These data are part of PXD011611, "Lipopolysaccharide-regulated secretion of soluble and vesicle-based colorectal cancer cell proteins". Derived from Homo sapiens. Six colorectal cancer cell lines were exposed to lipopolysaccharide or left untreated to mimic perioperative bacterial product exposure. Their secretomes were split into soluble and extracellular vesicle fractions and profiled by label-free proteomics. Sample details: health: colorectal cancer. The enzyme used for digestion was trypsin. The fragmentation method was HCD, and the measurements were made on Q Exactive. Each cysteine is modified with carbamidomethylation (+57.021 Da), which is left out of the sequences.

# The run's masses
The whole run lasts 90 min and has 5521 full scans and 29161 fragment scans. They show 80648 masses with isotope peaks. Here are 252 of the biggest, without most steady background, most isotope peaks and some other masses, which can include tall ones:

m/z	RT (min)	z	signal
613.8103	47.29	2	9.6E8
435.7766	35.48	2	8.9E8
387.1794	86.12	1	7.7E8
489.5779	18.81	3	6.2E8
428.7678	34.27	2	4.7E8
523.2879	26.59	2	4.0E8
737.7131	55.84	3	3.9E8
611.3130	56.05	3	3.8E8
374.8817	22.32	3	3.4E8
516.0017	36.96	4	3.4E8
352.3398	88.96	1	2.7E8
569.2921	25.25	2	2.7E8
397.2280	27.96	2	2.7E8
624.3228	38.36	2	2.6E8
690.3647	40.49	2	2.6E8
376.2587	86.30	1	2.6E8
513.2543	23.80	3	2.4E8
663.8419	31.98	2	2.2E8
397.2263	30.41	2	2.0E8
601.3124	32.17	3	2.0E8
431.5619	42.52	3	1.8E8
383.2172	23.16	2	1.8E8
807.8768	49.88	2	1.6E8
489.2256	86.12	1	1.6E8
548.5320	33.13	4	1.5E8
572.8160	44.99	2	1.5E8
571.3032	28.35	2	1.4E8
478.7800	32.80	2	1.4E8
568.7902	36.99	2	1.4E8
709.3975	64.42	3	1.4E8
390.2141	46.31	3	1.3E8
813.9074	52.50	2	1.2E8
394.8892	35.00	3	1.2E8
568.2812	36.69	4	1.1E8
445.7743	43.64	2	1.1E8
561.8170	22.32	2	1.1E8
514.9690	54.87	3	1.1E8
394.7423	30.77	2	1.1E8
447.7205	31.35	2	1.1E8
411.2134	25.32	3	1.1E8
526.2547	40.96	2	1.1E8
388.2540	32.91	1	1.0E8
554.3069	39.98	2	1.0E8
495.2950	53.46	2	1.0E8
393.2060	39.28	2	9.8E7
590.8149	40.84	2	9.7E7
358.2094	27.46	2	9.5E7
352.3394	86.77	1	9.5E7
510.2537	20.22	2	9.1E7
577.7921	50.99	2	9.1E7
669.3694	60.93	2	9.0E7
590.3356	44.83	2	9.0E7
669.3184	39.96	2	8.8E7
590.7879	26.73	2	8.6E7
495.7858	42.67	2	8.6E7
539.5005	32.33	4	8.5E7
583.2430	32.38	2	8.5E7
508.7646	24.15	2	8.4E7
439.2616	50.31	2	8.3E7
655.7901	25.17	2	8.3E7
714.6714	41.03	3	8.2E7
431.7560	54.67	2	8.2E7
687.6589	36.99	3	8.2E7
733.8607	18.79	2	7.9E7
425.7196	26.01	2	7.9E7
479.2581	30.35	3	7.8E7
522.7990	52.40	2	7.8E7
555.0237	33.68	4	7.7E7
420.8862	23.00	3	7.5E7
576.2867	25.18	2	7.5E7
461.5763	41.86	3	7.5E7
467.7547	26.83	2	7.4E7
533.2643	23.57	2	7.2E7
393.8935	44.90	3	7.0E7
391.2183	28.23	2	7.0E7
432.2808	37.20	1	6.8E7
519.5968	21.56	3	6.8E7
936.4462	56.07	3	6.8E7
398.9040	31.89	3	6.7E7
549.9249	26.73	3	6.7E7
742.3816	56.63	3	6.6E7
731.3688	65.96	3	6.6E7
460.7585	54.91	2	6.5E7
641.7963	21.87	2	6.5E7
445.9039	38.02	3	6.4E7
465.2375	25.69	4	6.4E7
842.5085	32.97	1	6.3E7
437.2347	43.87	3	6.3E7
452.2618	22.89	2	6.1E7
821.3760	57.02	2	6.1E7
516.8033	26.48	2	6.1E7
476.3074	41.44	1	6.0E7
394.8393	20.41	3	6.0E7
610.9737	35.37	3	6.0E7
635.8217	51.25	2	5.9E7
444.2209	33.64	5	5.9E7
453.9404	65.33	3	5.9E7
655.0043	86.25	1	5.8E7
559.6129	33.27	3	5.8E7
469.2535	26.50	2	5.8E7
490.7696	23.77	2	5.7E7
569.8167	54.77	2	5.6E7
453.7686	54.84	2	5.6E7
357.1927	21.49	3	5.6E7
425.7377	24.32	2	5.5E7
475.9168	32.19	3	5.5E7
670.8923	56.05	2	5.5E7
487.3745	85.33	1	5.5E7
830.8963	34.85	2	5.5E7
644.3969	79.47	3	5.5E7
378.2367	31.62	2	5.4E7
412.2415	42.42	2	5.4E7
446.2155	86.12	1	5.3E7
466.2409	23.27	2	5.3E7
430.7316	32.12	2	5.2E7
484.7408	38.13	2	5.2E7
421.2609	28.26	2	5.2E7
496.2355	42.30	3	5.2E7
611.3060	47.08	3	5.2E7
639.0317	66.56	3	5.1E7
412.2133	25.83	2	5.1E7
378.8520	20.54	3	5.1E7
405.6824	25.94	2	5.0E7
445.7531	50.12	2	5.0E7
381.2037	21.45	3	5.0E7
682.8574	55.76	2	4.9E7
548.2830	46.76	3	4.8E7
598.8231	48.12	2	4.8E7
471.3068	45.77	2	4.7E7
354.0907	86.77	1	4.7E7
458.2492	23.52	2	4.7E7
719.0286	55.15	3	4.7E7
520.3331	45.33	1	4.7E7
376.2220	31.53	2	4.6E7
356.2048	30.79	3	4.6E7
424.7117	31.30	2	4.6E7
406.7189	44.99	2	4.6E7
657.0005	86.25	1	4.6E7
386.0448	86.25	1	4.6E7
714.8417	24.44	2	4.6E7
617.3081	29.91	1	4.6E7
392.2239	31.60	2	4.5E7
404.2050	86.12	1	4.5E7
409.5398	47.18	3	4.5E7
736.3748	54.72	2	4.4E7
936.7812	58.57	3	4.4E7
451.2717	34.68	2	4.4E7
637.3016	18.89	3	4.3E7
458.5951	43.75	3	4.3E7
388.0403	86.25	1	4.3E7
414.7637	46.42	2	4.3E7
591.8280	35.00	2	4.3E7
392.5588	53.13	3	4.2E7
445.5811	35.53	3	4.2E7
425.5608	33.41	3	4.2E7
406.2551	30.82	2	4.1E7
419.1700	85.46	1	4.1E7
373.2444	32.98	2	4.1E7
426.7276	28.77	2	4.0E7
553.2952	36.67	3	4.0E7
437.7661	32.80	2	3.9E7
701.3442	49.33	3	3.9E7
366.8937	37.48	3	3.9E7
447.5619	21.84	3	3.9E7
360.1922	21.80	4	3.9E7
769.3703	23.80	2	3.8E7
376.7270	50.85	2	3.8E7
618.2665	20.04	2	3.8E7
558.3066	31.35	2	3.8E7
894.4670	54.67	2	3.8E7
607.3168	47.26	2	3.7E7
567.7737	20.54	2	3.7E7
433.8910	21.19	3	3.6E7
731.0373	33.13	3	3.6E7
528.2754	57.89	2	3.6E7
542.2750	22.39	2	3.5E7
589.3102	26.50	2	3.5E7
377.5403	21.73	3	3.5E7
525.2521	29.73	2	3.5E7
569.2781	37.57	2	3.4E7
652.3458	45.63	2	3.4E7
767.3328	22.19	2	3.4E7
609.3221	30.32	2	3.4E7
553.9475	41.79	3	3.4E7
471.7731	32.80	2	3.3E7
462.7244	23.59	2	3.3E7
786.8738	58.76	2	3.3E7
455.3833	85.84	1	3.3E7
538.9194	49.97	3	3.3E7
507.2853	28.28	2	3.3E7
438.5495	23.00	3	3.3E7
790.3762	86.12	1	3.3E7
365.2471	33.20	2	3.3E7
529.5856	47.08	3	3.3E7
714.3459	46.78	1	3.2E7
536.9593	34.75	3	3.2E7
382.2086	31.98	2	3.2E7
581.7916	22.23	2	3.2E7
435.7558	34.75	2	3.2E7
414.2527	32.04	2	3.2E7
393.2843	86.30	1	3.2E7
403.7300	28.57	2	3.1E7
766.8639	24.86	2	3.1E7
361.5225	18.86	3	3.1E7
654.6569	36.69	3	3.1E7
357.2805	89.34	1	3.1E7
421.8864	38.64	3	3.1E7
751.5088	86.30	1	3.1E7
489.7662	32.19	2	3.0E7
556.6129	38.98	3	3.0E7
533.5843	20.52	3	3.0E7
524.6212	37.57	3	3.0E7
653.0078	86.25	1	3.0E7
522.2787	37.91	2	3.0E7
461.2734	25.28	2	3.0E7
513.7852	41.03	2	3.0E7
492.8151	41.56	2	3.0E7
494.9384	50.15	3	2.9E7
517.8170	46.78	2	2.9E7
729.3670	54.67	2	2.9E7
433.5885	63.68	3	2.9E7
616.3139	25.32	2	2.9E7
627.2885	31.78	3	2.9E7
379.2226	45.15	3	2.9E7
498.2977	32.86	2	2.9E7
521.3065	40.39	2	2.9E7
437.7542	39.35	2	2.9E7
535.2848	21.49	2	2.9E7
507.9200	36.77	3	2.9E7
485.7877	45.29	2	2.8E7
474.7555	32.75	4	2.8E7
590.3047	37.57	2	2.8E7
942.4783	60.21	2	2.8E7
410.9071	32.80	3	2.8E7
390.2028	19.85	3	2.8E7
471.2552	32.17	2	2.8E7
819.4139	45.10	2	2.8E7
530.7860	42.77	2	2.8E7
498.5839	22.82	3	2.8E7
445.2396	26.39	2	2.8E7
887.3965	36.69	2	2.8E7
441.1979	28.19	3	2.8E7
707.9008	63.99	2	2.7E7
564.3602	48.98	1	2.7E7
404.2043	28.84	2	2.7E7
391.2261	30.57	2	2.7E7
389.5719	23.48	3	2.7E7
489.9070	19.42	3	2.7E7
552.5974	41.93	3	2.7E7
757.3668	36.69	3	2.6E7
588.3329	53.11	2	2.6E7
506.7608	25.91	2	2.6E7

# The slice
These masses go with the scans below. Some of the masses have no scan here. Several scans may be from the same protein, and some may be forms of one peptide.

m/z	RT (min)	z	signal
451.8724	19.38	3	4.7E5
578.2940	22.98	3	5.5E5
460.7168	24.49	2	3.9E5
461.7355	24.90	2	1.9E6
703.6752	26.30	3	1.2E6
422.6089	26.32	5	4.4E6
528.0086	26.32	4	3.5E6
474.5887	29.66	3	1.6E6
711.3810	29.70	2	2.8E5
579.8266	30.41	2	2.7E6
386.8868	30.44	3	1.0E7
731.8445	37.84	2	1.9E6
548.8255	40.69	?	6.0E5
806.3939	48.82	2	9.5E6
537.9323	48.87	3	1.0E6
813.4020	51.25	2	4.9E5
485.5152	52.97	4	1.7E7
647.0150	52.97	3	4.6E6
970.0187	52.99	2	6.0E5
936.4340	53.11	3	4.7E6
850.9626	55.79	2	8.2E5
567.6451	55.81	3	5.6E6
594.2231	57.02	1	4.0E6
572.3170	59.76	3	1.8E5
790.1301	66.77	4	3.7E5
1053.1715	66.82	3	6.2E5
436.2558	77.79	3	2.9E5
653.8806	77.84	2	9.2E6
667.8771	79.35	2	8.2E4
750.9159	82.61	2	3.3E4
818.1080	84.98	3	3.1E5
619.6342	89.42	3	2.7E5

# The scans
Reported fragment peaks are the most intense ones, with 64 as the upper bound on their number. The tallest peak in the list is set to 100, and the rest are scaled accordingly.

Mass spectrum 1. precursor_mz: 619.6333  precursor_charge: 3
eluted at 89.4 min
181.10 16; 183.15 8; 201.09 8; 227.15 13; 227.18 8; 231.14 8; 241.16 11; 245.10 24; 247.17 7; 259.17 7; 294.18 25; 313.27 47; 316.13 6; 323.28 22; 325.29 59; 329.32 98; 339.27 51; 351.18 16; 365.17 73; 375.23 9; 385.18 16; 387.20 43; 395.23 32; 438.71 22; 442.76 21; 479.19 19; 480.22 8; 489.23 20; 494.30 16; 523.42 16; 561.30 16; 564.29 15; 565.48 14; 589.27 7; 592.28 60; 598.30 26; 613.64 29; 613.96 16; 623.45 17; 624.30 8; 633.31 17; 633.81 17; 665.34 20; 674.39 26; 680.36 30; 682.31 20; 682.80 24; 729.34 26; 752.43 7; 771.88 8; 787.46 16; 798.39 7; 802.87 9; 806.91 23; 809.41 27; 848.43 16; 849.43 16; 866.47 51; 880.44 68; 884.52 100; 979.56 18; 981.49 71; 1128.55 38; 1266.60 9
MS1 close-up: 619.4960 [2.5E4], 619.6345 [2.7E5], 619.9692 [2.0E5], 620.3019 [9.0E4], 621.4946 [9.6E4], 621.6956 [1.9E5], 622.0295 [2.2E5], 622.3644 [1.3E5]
Ranking:
* PM(ox)AYIHFTAEGEVTFK [high, 95%]
Interpreted peaks: y2 = 294.18 | y3 = 395.23 | y4 = 494.30 | y6 = 680.36 | y7 = 809.41 | y8 = 880.44 | y9 = 981.49 | y10 = 1128.55 | y11++ = 633.31 | y14++ = 806.91 | b2 = 245.10 | b3 = 316.13 | b4 = 479.19 | b5 = 592.28 | b6 = 729.34 | b6++ = 365.17 | b7++ = 438.71 | b8++ = 489.23 | b10++ = 589.27 | b12++ = 682.31 | y11-H2O++ = 624.30 | y14-NH3++ = 798.39 | b2-CH4SO = 181.10 | b6-CH4SO = 665.34 | b8-H2O++ = 480.22 | a5 = 564.29 | precursor-CH4SO+++ = 598.30 | precursor-H2O+++ = 613.64 | precursor-NH3+++ = 613.96 | y11++ isotope = 633.81 | b12++ isotope = 682.80

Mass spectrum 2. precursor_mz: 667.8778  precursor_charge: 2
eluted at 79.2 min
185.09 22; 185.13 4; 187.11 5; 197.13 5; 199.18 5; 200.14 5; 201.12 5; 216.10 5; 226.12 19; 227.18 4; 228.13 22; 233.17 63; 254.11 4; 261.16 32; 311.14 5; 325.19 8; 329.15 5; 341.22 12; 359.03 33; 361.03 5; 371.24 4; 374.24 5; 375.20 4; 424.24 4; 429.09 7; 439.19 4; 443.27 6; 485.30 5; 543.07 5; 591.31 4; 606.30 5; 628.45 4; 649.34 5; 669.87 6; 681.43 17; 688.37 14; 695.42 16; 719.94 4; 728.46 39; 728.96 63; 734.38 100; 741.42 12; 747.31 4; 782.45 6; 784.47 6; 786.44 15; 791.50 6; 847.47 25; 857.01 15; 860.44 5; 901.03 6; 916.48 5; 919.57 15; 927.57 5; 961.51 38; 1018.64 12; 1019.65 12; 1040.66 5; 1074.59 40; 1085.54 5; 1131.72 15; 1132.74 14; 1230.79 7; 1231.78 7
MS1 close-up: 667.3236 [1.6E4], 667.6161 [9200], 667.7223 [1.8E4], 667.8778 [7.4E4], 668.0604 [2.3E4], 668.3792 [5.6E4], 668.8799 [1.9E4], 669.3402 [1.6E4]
Ranking:
* FILNLPTFS(fo)VR [very low, 25%]
* FILNLPT(fo)FSVR [very low, 10%]
* none of these [moderate, 65%]
Interpreted peaks for the leading candidate: y6 = 734.38 | y7 = 847.47 | y7++ = 424.24 | y8 = 961.51 | y9 = 1074.59 | b2 = 261.16 | b3 = 374.24 | b7-NH3 = 782.45 | a2 = 233.17 | NLP internal = 325.19 | ILN internal = 341.22

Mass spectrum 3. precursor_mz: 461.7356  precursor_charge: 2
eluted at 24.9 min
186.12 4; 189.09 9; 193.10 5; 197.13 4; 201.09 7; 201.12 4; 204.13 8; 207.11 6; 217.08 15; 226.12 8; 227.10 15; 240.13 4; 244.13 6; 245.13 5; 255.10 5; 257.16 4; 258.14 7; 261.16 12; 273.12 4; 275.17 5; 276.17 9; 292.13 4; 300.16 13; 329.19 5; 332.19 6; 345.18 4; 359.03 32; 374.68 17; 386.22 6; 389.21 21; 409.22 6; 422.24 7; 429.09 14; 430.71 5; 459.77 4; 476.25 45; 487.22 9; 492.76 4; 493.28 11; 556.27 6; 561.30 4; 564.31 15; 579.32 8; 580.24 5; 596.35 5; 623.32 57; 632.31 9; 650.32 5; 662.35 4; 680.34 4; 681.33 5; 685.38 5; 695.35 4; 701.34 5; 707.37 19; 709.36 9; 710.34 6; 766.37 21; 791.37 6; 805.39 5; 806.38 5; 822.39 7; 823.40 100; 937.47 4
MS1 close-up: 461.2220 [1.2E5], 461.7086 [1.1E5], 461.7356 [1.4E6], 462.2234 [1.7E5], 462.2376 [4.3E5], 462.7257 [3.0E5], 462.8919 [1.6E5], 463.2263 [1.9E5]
Ranking:
* VGE(me)FSGANK [high, 90%]
Interpreted peaks: y2 = 261.16 | y3 = 332.19 | y4 = 389.21 | y5 = 476.25 | y6 = 623.32 | y7 = 766.37 | y8 = 823.40 | b3 = 300.16 | y2-NH3 = 244.13 | y7-H2O++ = 374.68 | y8-H2O = 805.39 | GE(me) internal = 201.09 | FSG internal = 292.13

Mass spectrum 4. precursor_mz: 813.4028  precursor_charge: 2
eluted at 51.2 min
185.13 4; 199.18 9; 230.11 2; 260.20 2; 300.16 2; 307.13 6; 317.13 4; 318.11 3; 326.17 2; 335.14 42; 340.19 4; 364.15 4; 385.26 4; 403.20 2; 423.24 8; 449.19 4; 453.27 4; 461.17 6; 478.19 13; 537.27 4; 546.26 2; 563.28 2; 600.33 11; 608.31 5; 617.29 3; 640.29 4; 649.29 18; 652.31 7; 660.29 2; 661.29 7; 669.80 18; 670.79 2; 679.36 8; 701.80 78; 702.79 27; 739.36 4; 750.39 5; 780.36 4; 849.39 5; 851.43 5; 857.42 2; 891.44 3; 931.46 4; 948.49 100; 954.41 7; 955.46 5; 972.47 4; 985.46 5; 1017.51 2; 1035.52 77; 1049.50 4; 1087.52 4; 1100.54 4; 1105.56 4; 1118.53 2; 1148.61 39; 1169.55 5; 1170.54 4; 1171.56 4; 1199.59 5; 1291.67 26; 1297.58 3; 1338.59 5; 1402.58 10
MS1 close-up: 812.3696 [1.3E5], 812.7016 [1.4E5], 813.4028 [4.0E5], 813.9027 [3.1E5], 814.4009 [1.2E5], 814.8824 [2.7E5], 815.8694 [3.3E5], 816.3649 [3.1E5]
Ranking:
* NGYE(me)LSPTAAANFTR [high, 90%]
Interpreted peaks: y3 = 423.24 | y4 = 537.27 | y5 = 608.31 | y6 = 679.36 | y7 = 750.39 | y8 = 851.43 | y9 = 948.49 | y10 = 1035.52 | y11 = 1148.61 | y12 = 1291.67 | b3 = 335.14 | b4 = 478.19 | y9-NH3 = 931.46 | y10-H2O = 1017.51 | b3-H2O = 317.13 | b3-NH3 = 318.11 | b4-NH3 = 461.17 | b6-H2O = 660.29 | b6-NH3 = 661.29 | GYE(me) internal = 364.15

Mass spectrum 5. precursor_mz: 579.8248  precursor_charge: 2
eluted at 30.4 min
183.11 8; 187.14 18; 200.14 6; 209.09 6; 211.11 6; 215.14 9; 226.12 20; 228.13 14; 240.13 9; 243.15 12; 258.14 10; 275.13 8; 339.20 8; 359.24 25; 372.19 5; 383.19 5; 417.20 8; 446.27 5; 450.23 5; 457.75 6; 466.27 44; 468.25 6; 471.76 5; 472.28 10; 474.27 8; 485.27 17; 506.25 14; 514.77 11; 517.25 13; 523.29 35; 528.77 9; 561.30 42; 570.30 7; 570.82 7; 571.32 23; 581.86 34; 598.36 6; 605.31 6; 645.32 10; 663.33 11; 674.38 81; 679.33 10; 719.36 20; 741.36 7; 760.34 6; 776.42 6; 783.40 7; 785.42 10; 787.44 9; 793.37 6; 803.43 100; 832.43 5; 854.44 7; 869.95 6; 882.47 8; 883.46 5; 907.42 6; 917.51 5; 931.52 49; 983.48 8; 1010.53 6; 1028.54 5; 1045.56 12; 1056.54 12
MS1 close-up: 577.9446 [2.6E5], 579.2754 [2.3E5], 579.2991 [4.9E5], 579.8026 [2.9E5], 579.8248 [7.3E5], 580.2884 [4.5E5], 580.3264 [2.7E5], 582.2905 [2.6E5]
Ranking:
* INKELSDLAR [very high, 99%]
Interpreted peaks: y3 = 359.24 | y4 = 474.27 | y5 = 561.30 | y6 = 674.38 | y7 = 803.43 | y8 = 931.52 | y8++ = 466.27 | y9 = 1045.56 | y9++ = 523.29 | b2 = 228.13 | b4 = 485.27 | b5 = 598.36 | y7-H2O = 785.42 | y8-NH3++ = 457.75 | y9-NH3 = 1028.54 | y9-NH3++ = 514.77 | b2-NH3 = 211.11 | b3-NH3 = 339.20 | b4-NH3 = 468.25 | b7-NH3 = 783.40 | a2 = 200.14 | precursor-H2O++ = 570.82 | precursor-NH3++ = 571.32 | KE-H2O internal = 240.13 | NK internal = 243.15 | KE internal = 258.14 | NKE internal = 372.19

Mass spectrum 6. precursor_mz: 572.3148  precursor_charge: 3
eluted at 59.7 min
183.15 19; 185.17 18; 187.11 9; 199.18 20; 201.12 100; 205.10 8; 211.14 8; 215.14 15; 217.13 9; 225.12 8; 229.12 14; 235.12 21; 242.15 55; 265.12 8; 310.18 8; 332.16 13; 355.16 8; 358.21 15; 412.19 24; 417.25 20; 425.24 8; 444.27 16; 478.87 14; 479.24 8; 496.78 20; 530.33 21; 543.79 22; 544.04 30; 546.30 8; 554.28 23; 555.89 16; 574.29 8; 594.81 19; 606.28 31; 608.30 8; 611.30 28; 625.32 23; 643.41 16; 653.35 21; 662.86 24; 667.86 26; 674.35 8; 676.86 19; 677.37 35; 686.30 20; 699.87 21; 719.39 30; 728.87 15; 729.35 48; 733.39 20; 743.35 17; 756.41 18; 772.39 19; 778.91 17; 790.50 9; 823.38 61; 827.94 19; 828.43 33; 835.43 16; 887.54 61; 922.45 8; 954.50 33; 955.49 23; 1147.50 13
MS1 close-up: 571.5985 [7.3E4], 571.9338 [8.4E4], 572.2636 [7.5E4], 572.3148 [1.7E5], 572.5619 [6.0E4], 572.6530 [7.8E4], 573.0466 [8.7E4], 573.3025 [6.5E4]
Ranking:
* VKE(me)DENVPFLLVGNK [very low, 20%]
* VKEDE(me)NVPFLLVGNK [very low, 20%]
* none of these [low, 60%]
Interpreted peaks for the leading candidate: y4 = 417.25 | y5 = 530.33 | y6 = 643.41 | y7 = 790.50 | y8 = 887.54 | y8++ = 444.27 | b6 = 729.35 | b2-NH3 = 211.14 | b4-NH3++ = 235.12 | b13-NH3++ = 719.39

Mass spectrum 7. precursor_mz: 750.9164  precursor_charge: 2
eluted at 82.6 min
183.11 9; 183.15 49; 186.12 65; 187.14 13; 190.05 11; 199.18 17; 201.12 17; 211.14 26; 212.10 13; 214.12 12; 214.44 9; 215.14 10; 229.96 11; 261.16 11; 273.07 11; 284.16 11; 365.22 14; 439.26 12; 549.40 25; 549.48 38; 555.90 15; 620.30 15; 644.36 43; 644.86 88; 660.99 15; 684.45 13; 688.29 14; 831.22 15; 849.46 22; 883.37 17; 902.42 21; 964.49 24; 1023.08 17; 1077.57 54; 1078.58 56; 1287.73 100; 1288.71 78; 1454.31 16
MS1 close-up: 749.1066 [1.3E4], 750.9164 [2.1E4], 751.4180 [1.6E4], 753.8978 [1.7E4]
Ranking:
* NVPLLDWQGIFAK [high, 90%]
Interpreted peaks: y3 = 365.22 | y7 = 849.46 | y8 = 964.49 | y9 = 1077.57 | y11++ = 644.36 | b2 = 214.12 | y2-NH3 = 201.12 | a2 = 186.12 | PLLD internal = 439.26 | y9 isotope = 1078.58

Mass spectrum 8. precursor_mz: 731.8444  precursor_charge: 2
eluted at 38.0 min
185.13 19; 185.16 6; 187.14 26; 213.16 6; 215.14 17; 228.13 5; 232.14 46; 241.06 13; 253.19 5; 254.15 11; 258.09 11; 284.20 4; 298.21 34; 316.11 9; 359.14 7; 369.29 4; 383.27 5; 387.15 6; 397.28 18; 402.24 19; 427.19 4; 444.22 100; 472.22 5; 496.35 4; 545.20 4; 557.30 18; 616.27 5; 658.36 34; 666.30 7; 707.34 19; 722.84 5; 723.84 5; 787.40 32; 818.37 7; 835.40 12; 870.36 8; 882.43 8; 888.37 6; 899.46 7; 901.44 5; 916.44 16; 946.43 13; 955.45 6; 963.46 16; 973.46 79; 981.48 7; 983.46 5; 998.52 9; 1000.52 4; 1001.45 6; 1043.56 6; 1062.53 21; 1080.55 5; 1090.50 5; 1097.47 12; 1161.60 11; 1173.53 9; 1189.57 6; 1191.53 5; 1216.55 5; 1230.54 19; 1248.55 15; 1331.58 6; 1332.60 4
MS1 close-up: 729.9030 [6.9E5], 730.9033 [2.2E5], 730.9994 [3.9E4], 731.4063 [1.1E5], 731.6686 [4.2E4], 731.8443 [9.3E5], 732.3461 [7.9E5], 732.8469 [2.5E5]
Ranking:
* ITGW(diox)GEETLPDGR [high, 90%]
Interpreted peaks: y2 = 232.14 | y4 = 444.22 | y5 = 557.30 | y6 = 658.36 | y7 = 787.40 | y8 = 916.44 | y9 = 973.46 | y10 = 1191.53 | y11 = 1248.55 | b2 = 215.14 | y4-NH3 = 427.19 | y9-H2O = 955.45 | y10-H2O = 1173.53 | y11-H2O = 1230.54 | y12-H2O = 1331.58 | y12-H2O++ = 666.30 | b3-H2O = 254.15 | b4-H2O = 472.22 | b8-H2O = 888.37 | a2 = 187.14 | precursor-H2O++ = 722.84 | GEE internal = 316.11

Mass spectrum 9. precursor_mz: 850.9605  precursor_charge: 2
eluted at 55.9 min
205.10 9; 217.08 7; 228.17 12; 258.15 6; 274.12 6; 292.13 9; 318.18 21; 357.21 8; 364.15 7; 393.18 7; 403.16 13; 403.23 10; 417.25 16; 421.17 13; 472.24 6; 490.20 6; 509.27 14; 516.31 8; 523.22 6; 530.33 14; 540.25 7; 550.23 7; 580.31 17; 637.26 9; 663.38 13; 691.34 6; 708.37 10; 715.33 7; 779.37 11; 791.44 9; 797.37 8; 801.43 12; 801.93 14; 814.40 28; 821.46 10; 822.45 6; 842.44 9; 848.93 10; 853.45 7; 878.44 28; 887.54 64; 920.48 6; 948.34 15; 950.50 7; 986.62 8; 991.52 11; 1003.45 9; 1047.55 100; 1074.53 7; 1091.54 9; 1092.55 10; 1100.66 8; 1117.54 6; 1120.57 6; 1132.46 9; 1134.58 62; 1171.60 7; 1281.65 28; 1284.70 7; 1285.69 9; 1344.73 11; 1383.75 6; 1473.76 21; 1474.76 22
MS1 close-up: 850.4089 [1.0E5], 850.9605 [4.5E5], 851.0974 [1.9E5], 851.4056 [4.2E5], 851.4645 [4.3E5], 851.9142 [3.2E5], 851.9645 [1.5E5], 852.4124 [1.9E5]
Ranking:
* VKEDENVPFLLVGNK [high, 90%]
Interpreted peaks: y3 = 318.18 | y4 = 417.25 | y5 = 530.33 | y8 = 887.54 | y9 = 986.62 | y10 = 1100.66 | y12 = 1344.73 | y13 = 1473.76 | y14++ = 801.43 | b2 = 228.17 | b3 = 357.21 | b4 = 472.24 | b6 = 715.33 | b7 = 814.40 | b10 = 1171.60 | b11 = 1284.70 | b12 = 1383.75 | b7-NH3 = 797.37 | precursor-NH3++ = 842.44 | y14++ isotope = 801.93 | b11 isotope = 1285.69 | y13 isotope = 1474.76
Apparently also in the isolation window: FGSEFSPELQASFQK, charge 2, m/z 851.41; its peaks: b2 = 205.10 | b3 = 292.13 | b4 = 421.17 | y4 = 509.27 | y5 = 580.31 | y6 = 708.37 | y7 = 821.46 | y8 = 950.50 | y9 = 1047.55 | y10 = 1134.58 | y11 = 1281.65

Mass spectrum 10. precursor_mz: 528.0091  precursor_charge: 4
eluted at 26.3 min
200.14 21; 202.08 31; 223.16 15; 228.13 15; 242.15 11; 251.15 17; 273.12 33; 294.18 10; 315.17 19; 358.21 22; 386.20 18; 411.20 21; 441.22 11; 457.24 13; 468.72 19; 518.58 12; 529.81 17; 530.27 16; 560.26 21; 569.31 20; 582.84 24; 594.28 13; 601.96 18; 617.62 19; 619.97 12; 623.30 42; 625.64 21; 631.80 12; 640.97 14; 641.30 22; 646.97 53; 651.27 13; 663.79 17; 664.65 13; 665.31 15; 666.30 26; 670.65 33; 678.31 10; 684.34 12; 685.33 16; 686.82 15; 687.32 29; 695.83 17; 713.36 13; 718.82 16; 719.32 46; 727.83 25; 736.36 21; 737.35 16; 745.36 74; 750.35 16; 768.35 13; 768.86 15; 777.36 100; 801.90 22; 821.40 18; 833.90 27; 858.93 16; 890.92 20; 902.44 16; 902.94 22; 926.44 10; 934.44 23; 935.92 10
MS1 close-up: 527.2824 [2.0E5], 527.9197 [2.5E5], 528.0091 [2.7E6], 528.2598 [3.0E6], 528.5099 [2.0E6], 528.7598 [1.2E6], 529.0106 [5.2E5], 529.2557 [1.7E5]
Ranking:
* VAASNIVQM(ox)KDDHDKM(ox)FK [very high, 99%]
Interpreted peaks: y2 = 294.18 | y3 = 441.22 | y4 = 569.31 | y5 = 684.34 | y6 = 821.40 | y6++ = 411.20 | y7++ = 468.72 | y10++ = 663.79 | y11++ = 727.83 | y12++ = 777.36 | y12+++ = 518.58 | y13++ = 833.90 | y14++ = 890.92 | y14+++ = 594.28 | y15++ = 934.44 | y15+++ = 623.30 | y16+++ = 646.97 | y17+++ = 670.65 | b3 = 242.15 | y10-CH4SO++ = 631.80 | y11-CH4SO++ = 695.83 | y11-H2O++ = 718.82 | y11-NH3++ = 719.32 | y12-CH4SO++ = 745.36 | y12-H2O++ = 768.35 | y13-CH4SO++ = 801.90 | y14-CH4SO++ = 858.93 | y15-CH4SO++ = 902.44 | NI-CO internal = 200.14 | SN internal = 202.08 | NI internal = 228.13 | ASN internal = 273.12 | SNI internal = 315.17 | ASNI internal = 386.20 | y12-H2O++ isotope = 768.86 | y15-CH4SO++ isotope = 902.94

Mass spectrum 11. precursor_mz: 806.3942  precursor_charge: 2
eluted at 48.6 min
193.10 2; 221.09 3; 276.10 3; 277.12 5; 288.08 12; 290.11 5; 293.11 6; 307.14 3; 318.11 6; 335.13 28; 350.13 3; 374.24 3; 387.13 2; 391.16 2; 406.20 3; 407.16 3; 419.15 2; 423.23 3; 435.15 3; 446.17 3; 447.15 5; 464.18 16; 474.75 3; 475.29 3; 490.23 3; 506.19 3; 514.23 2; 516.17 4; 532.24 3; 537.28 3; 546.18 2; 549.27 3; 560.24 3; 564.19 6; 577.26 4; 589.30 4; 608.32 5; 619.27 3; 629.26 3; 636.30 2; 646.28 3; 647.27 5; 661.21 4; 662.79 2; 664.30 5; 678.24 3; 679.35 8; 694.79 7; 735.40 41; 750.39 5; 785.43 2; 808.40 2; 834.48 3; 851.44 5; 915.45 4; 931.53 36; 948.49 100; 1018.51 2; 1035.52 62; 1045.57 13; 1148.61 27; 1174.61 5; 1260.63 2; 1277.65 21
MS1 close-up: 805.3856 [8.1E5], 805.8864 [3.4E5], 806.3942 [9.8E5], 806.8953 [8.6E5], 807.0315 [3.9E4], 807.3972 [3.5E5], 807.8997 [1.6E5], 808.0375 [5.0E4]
Compared with scan 4, the neutral mass is about 14.02 Da lighter. The peaks in common include scan 4's y4, y5, y6, y7, y8, y9, y10 and y11. Moved by the same mass: scan 4's b4 to 464.18, y12 to 1277.65.
Ranking:
* NGYELSPTAAANFTR [very high, 99%]
Interpreted peaks: y3 = 423.23 | y4 = 537.28 | y5 = 608.32 | y6 = 679.35 | y7 = 750.39 | y8 = 851.44 | y9 = 948.49 | y9++ = 474.75 | y10 = 1035.52 | y11 = 1148.61 | y12 = 1277.65 | b3 = 335.13 | b4 = 464.18 | b5 = 577.26 | b6 = 664.30 | y12-NH3 = 1260.63 | b3-NH3 = 318.11 | b4-H2O = 446.17 | b4-NH3 = 447.15 | b5-NH3 = 560.24 | b6-H2O = 646.28 | b6-NH3 = 647.27 | a3 = 307.14 | a5 = 549.27 | a6 = 636.30 | GY-CO internal = 193.10 | GY internal = 221.09 | YE internal = 293.11 | GYE internal = 350.13 | YEL internal = 406.20

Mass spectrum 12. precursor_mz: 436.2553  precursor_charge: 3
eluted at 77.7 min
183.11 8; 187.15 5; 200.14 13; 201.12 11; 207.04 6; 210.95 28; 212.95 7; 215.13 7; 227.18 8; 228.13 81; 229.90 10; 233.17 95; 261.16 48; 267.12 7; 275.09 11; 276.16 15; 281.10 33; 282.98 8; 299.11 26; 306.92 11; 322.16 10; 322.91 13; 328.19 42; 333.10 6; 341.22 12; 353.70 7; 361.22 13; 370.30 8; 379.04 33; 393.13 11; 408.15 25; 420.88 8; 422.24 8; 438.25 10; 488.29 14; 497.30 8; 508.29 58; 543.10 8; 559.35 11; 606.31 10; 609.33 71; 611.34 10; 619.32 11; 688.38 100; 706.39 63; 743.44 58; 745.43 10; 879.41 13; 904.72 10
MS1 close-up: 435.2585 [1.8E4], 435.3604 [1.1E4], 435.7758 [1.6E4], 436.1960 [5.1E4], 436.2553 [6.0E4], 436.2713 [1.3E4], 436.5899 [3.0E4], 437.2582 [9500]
Ranking:
* FILNLPTFSVR [very high, 99%]
Interpreted peaks: y3 = 361.22 | y4 = 508.29 | y5 = 609.33 | y6 = 706.39 | y6++ = 353.70 | b2 = 261.16 | b4 = 488.29 | y6-H2O = 688.38 | a2 = 233.17 | LN-CO internal = 200.14 | IL internal = 227.18 | LN internal = 228.13 | ILN internal = 341.22

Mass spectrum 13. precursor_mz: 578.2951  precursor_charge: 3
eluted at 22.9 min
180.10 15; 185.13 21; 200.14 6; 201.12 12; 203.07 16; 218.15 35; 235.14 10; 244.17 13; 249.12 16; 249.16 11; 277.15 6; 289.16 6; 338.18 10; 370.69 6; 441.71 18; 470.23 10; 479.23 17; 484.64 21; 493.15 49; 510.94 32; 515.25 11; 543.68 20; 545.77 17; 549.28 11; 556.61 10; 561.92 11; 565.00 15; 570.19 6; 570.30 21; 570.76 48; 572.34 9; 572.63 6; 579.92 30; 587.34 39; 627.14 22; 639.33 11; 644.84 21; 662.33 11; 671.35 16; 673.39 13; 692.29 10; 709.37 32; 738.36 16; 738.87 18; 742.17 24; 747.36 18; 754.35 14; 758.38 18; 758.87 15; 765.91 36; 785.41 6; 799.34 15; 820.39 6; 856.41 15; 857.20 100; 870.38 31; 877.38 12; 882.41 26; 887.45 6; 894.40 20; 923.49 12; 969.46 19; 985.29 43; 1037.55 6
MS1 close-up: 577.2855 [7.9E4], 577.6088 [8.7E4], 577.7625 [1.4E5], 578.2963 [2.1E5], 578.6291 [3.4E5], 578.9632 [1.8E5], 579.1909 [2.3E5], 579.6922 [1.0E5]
Ranking:
* SDLEDKRQVSVEEAK [high, 90%]
Interpreted peaks: y2 = 218.15 | y6 = 662.33 | y10++ = 587.34 | y11++ = 644.84 | y12++ = 709.37 | y13++ = 765.91 | y13+++ = 510.94 | y14+++ = 549.28 | b2 = 203.07 | b13++ = 758.38 | y2-H2O = 200.14 | y2-NH3 = 201.12 | precursor-NH3+++ = 572.63

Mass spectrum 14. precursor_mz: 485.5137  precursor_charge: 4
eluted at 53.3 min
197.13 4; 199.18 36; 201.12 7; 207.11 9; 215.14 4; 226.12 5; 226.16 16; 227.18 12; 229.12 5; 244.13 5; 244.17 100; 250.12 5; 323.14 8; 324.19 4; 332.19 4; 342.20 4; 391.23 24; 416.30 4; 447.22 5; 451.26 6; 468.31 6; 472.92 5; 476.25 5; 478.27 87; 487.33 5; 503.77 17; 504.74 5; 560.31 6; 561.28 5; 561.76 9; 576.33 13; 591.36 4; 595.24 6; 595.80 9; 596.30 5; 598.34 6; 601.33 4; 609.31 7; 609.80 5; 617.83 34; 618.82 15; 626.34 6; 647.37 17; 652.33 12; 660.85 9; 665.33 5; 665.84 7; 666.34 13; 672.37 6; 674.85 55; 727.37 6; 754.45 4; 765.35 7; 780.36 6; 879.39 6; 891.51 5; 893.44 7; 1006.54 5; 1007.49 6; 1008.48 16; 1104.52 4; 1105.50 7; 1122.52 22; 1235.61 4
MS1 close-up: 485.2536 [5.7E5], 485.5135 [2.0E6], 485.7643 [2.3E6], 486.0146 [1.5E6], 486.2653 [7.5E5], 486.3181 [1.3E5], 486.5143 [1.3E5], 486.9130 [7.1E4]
Ranking:
* IIDKNGIHDLDNISFPK [very high, 99%]
Interpreted peaks: y2 = 244.17 | y3 = 391.23 | y4 = 478.27 | y5 = 591.36 | b2 = 227.18 | b3 = 342.20 | b7 = 754.45 | b8 = 891.51 | b9 = 1006.54 | b9++ = 503.77 | b10++ = 560.31 | b11++ = 617.83 | b12++ = 674.85 | y2-H2O = 226.16 | b12-H2O++ = 665.84 | b12-NH3++ = 666.34 | a2 = 199.18 | IS internal = 201.12 | ID internal = 229.12 | DK internal = 244.13

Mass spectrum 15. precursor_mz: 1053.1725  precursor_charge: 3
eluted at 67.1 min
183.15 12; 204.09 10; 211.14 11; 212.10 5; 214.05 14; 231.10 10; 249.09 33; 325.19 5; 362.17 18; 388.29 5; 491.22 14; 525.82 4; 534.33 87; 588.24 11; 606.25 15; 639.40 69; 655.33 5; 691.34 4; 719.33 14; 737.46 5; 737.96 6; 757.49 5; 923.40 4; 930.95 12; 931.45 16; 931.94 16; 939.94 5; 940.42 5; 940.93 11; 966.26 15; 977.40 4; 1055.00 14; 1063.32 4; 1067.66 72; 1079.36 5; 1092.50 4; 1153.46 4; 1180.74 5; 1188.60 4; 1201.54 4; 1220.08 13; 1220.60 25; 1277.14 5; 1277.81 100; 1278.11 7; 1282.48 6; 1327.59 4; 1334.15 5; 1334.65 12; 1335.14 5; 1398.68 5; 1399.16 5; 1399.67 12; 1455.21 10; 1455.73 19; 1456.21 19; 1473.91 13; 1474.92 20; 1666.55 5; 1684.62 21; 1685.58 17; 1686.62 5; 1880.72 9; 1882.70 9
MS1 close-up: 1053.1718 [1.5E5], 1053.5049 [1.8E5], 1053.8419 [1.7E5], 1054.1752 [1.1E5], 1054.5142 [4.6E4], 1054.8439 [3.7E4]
Ranking:
* TM(ox)LEDLGM(ox)DDEGDDDPVPLPNVNAAILKK [very high, 99%]
Interpreted peaks: y3 = 388.29 | y7 = 757.49 | y10 = 1067.66 | y10++ = 534.33 | y11 = 1180.74 | y12 = 1277.81 | y12++ = 639.40 | y14 = 1473.91 | y14++ = 737.46 | y23++ = 1220.08 | y25++ = 1334.15 | y26++ = 1398.68 | y27++ = 1455.21 | b2 = 249.09 | b3 = 362.17 | b4 = 491.22 | b5 = 606.25 | b6 = 719.33 | b8 = 923.40 | b11 = 1282.48 | b17 = 1880.72 | y10-NH3++ = 525.82 | b5-H2O = 588.24 | b6-CH4SO = 655.33 | PL-CO internal = 183.15 | PL internal = 211.14 | PN internal = 212.10 | LPN internal = 325.19 | y14++ isotope = 737.96 | y25++ isotope = 1334.65 | y14 isotope = 1474.92

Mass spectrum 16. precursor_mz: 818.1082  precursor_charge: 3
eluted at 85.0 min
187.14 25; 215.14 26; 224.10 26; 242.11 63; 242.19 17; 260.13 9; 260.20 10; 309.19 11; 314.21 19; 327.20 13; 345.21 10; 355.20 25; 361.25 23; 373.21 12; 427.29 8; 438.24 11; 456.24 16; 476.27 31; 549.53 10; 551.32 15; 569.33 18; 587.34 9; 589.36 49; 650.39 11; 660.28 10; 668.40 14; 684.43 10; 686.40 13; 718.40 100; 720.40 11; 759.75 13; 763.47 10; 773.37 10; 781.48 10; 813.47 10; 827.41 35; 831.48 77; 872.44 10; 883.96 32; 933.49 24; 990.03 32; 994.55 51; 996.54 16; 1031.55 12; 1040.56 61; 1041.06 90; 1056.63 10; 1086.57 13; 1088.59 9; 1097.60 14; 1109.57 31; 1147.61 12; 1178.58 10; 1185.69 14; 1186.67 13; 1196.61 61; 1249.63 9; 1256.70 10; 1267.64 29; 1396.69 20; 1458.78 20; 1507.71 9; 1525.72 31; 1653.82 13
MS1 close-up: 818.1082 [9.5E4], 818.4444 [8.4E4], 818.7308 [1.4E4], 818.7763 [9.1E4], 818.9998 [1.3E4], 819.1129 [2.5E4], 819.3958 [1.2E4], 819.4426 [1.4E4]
Ranking:
* GTTITLVLKEEASDYLELDTIK [very high, 99%]
Interpreted peaks: y2 = 260.20 | y3 = 361.25 | y4 = 476.27 | y5 = 589.36 | y6 = 718.40 | y7 = 831.48 | y8 = 994.55 | y9 = 1109.57 | y10 = 1196.61 | y11 = 1267.64 | y12 = 1396.69 | y13 = 1525.72 | y14 = 1653.82 | y14++ = 827.41 | y15++ = 883.96 | y16++ = 933.49 | y17++ = 990.03 | y18++ = 1040.56 | b3 = 260.13 | b4 = 373.21 | b6 = 587.34 | b7 = 686.40 | b10 = 1056.63 | b12 = 1256.70 | b14 = 1458.78 | y2-H2O = 242.19 | y7-H2O = 813.47 | y11-H2O = 1249.63 | y13-H2O = 1507.71 | y18-H2O++ = 1031.55 | y19-NH3++ = 1088.59 | b3-H2O = 242.11 | b4-H2O = 355.20 | b5-H2O = 456.24 | b6-H2O = 569.33 | b7-H2O = 668.40 | b8-H2O = 781.48 | a4 = 345.21 | TI-CO internal = 187.14 | TI internal = 215.14 | TLV internal = 314.21 | ITLV internal = 427.29 | y18++ isotope = 1041.06

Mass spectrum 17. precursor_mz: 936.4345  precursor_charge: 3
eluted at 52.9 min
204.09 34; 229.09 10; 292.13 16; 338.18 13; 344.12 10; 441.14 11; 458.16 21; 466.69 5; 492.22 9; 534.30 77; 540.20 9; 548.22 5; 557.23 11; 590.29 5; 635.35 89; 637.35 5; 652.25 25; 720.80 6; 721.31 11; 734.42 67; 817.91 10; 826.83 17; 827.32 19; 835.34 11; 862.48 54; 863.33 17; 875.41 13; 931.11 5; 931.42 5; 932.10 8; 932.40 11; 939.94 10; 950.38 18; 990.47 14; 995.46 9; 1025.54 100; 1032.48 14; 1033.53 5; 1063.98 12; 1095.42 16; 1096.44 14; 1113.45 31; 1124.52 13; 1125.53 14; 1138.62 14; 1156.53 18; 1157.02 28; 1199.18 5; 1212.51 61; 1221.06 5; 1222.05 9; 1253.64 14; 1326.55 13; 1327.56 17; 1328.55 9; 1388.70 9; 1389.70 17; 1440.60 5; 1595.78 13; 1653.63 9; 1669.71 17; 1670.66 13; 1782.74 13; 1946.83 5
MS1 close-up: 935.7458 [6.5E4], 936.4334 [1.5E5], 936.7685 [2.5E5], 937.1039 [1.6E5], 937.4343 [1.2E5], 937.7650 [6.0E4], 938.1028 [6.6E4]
Ranking:
* (pyro)-QATAHCPNSYVNNNDIYQVTPVYR [very high, 99%]
Interpreted peaks: y2 = 338.18 | y4 = 534.30 | y5 = 635.35 | y6 = 734.42 | y7 = 862.48 | y8 = 1025.54 | y9 = 1138.62 | y10 = 1253.64 | y13 = 1595.78 | b5 = 492.22 | b6 = 652.25 | b9 = 950.38 | b10 = 1113.45 | b10++ = 557.23 | b11 = 1212.51 | b12 = 1326.55 | b13 = 1440.60 | b13++ = 720.80 | b15++ = 835.34 | b16 = 1782.74 | b9-H2O++ = 466.69 | b10-H2O++ = 548.22 | b15-NH3++ = 826.83 | NN internal = 229.09 | YQ internal = 292.13 | NND internal = 344.12 | NNND internal = 458.16 | b15-NH3++ isotope = 827.32 | b12 isotope = 1327.56

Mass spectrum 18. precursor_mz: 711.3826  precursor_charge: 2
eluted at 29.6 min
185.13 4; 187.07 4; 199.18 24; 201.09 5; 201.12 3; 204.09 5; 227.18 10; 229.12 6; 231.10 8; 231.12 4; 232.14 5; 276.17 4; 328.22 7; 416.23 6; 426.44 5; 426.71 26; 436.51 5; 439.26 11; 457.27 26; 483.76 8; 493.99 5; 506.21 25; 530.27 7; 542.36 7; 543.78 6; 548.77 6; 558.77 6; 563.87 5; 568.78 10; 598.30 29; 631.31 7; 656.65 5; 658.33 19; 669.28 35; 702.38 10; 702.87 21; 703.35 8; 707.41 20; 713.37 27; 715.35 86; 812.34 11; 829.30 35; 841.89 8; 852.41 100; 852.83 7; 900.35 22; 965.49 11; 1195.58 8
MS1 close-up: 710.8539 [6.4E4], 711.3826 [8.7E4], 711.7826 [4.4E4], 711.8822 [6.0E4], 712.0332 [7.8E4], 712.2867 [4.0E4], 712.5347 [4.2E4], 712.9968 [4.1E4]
Ranking:
* LLTEIHGGAGGPSGR [very high, 99%]
Interpreted peaks: y2 = 232.14 | y4 = 416.23 | y6 = 530.27 | y8 = 658.33 | y9 = 715.35 | y10 = 852.41 | y10++ = 426.71 | y11 = 965.49 | y13 = 1195.58 | y13++ = 598.30 | b2 = 227.18 | b3 = 328.22 | b4 = 457.27 | b6 = 707.41 | b4-H2O = 439.26 | a2 = 199.18 | precursor-H2O++ = 702.38 | precursor-NH3++ = 702.87 | TE internal = 231.10

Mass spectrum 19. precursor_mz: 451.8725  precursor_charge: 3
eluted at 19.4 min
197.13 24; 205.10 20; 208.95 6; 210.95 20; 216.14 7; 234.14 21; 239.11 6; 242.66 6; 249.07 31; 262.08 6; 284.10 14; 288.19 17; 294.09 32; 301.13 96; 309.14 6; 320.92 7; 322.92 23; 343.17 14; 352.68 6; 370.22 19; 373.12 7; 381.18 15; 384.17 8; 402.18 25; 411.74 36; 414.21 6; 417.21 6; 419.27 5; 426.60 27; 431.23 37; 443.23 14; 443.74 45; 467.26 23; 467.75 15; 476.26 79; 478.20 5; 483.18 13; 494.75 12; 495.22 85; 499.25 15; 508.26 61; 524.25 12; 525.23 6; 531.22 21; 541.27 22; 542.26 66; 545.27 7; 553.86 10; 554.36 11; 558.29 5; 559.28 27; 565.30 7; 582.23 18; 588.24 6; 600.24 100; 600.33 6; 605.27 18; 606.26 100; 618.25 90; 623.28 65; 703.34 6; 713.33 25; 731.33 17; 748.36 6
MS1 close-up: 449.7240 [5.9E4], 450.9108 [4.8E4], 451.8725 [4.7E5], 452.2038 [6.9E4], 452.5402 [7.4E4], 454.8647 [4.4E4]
Ranking:
* YHTESLQNM(ox)SK [high, 90%]
Interpreted peaks: y2 = 234.14 | y3 = 381.18 | y4 = 495.22 | y5 = 623.28 | b2 = 301.13 | b3 = 402.18 | b4 = 531.22 | b5 = 618.25 | b6 = 731.33 | y2-H2O = 216.14 | y4-CH4SO = 431.23 | y4-NH3 = 478.20 | y4-H2O++ = 239.11 | y5-CH4SO = 559.28 | y5-H2O = 605.27 | y5-NH3 = 606.26 | b3-H2O = 384.17 | b5-H2O = 600.24 | b6-H2O = 713.33 | a6 = 703.34 | NM(ox) internal = 262.08 | SLQN internal = 443.23

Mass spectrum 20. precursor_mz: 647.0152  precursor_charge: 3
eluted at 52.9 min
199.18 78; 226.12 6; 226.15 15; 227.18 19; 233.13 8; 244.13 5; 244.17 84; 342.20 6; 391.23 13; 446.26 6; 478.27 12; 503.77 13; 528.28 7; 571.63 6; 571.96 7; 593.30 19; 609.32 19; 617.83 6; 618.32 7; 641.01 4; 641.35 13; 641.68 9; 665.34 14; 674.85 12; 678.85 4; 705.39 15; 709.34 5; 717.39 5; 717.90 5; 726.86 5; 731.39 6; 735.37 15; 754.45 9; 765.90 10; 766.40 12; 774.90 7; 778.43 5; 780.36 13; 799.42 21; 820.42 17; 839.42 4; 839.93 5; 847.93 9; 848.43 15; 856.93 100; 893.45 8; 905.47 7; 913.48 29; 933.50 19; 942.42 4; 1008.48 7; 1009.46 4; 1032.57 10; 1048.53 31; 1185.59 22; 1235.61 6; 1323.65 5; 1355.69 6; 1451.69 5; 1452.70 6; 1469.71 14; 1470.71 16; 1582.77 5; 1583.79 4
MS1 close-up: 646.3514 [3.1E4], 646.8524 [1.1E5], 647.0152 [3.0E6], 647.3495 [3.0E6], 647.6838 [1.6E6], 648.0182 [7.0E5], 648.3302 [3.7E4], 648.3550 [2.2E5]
Same neutral mass as scan 14, at another charge and at about the same time. Shared peaks include that scan's b3, b7, b9++, b11++, b12++, y2, y3 and y4.
Ranking:
* IIDKNGIHDLDNISFPK [very high, 99%]
Interpreted peaks: y2 = 244.17 | y3 = 391.23 | y4 = 478.27 | y6 = 705.39 | y7 = 820.42 | y8 = 933.50 | y9 = 1048.53 | y10 = 1185.59 | y10++ = 593.30 | y12 = 1355.69 | y13++ = 735.37 | y14++ = 799.42 | y15++ = 856.93 | y15+++ = 571.63 | y16++ = 913.48 | y16+++ = 609.32 | b2 = 227.18 | b3 = 342.20 | b7 = 754.45 | b8++ = 446.26 | b9++ = 503.77 | b11++ = 617.83 | b12++ = 674.85 | b13++ = 731.39 | b14++ = 774.90 | y2-H2O = 226.15 | y13-NH3++ = 726.86 | y15-H2O++ = 847.93 | b14-H2O++ = 765.90 | b15-NH3++ = 839.93 | a2 = 199.18 | precursor-H2O+++ = 641.01 | DK internal = 244.13 | y15+++ isotope = 571.96 | b14-H2O++ isotope = 766.40 | y15-H2O++ isotope = 848.43

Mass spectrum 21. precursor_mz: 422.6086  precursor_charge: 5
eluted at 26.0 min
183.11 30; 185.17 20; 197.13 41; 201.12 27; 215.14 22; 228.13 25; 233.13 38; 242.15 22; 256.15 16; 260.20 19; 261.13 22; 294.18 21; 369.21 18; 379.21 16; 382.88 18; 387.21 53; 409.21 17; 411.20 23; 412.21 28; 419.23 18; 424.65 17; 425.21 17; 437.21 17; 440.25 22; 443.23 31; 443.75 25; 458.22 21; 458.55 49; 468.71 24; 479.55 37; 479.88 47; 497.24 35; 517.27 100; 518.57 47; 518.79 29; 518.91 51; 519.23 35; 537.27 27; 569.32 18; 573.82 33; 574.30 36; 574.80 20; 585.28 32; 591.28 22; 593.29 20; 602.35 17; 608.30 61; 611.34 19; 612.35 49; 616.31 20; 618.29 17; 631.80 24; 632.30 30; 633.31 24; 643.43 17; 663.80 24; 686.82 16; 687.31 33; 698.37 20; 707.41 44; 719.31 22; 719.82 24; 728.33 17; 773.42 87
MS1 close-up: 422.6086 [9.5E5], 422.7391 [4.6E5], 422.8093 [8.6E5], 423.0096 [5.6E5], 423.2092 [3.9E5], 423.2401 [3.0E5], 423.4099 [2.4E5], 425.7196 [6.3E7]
The same neutral mass as scan 10, in a different charge state and at about the same time. Shared peaks include scan 10's b3, y2, y4, y6++, y7++, y10++ and y12+++.
Ranking:
* VAASNIVQM(ox)KDDHDKM(ox)FK [high, 90%]
Interpreted peaks: y2 = 294.18 | y4 = 569.32 | y6++ = 411.20 | y7++ = 468.71 | y10++ = 663.80 | y12+++ = 518.57 | b3 = 242.15 | b5 = 443.23 | y6-CH4SO++ = 379.21 | y10-CH4SO++ = 631.80 | y11-NH3++ = 719.31 | b5-H2O = 425.21 | y12+++ isotope = 518.91 | y10-CH4SO++ isotope = 632.30 | y11-NH3++ isotope = 719.82

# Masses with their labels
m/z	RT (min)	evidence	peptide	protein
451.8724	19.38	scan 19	YHTESLQNM(ox)SK	HEXIM1
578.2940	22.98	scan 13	SDLEDKRQVSVEEAK	RALA
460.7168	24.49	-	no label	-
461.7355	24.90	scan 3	VGE(me)FSGANK	TXN
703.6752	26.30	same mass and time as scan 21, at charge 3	VAASNIVQM(ox)KDDHDKM(ox)FK	PSMB2
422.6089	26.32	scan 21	VAASNIVQM(ox)KDDHDKM(ox)FK	PSMB2
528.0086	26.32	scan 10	VAASNIVQM(ox)KDDHDKM(ox)FK	PSMB2
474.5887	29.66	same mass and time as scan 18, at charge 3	LLTEIHGGAGGPSGR	UBE2S
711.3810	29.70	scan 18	LLTEIHGGAGGPSGR	UBE2S
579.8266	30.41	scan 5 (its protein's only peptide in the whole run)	INKELSDLAR	UBE2D3 (rests on one peptide)
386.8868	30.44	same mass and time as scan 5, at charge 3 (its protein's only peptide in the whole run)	INKELSDLAR	UBE2D3 (rests on one peptide)
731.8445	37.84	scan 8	ITGW(diox)GEETLPDGR	TINAGL1
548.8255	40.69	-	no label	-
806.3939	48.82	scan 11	NGYELSPTAAANFTR	PSMB2
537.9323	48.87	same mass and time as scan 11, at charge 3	NGYELSPTAAANFTR	PSMB2
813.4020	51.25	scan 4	NGYE(me)LSPTAAANFTR	PSMB2
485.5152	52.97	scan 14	IIDKNGIHDLDNISFPK	PSMB2
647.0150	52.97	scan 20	IIDKNGIHDLDNISFPK	PSMB2
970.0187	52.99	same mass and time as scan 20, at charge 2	IIDKNGIHDLDNISFPK	PSMB2
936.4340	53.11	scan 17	(pyro)-QATAHCPNSYVNNNDIYQVTPVYR	TINAGL1
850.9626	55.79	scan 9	VKEDENVPFLLVGNK	RALA
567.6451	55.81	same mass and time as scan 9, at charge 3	VKEDENVPFLLVGNK	RALA
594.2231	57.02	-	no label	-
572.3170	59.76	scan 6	VKE(me)DENVPFLLVGNK (only a guess)	RALA, if the peptide is right
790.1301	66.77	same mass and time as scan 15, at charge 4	TM(ox)LEDLGM(ox)DDEGDDDPVPLPNVNAAILKK	SKP1
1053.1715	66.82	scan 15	TM(ox)LEDLGM(ox)DDEGDDDPVPLPNVNAAILKK	SKP1
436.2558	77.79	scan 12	FILNLPTFSVR	PSMB2
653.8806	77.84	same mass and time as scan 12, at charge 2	FILNLPTFSVR	PSMB2
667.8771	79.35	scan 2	FILNLPTFS(fo)VR (only a guess)	PSMB2, if the peptide is right
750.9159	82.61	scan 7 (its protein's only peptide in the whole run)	NVPLLDWQGIFAK	ERVMER34-1 (rests on one peptide)
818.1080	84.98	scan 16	GTTITLVLKEEASDYLELDTIK	HSP90B1
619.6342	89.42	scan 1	PM(ox)AYIHFTAEGEVTFK	HSP90B1

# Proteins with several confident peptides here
- Scans 1 and 16: 2 peptides of Endoplasmin (HSP90B1, P14625). These scans cover residues 244-265 and 369-384 of its 803 residues.
- Scans 4, 10, 11, 12, 14, 20 and 21: 4 peptides of Proteasome subunit beta type-2 (PSMB2, P49721). These scans cover residues 20-37, 71-85 and 171-198 of its 201 residues. Scan 2 may belong here too.
- Scans 8 and 17: 2 peptides of Tubulointerstitial nephritis antigen-like (TINAGL1, Q9GZM7). These scans cover residues 322-345 and 404-416 of its 467 residues.
- Scans 9 and 13: 2 peptides of Ras-related protein Ral-A (RALA, P11233). These scans cover residues 114-143 of its 206 residues. Scan 6 may belong here too.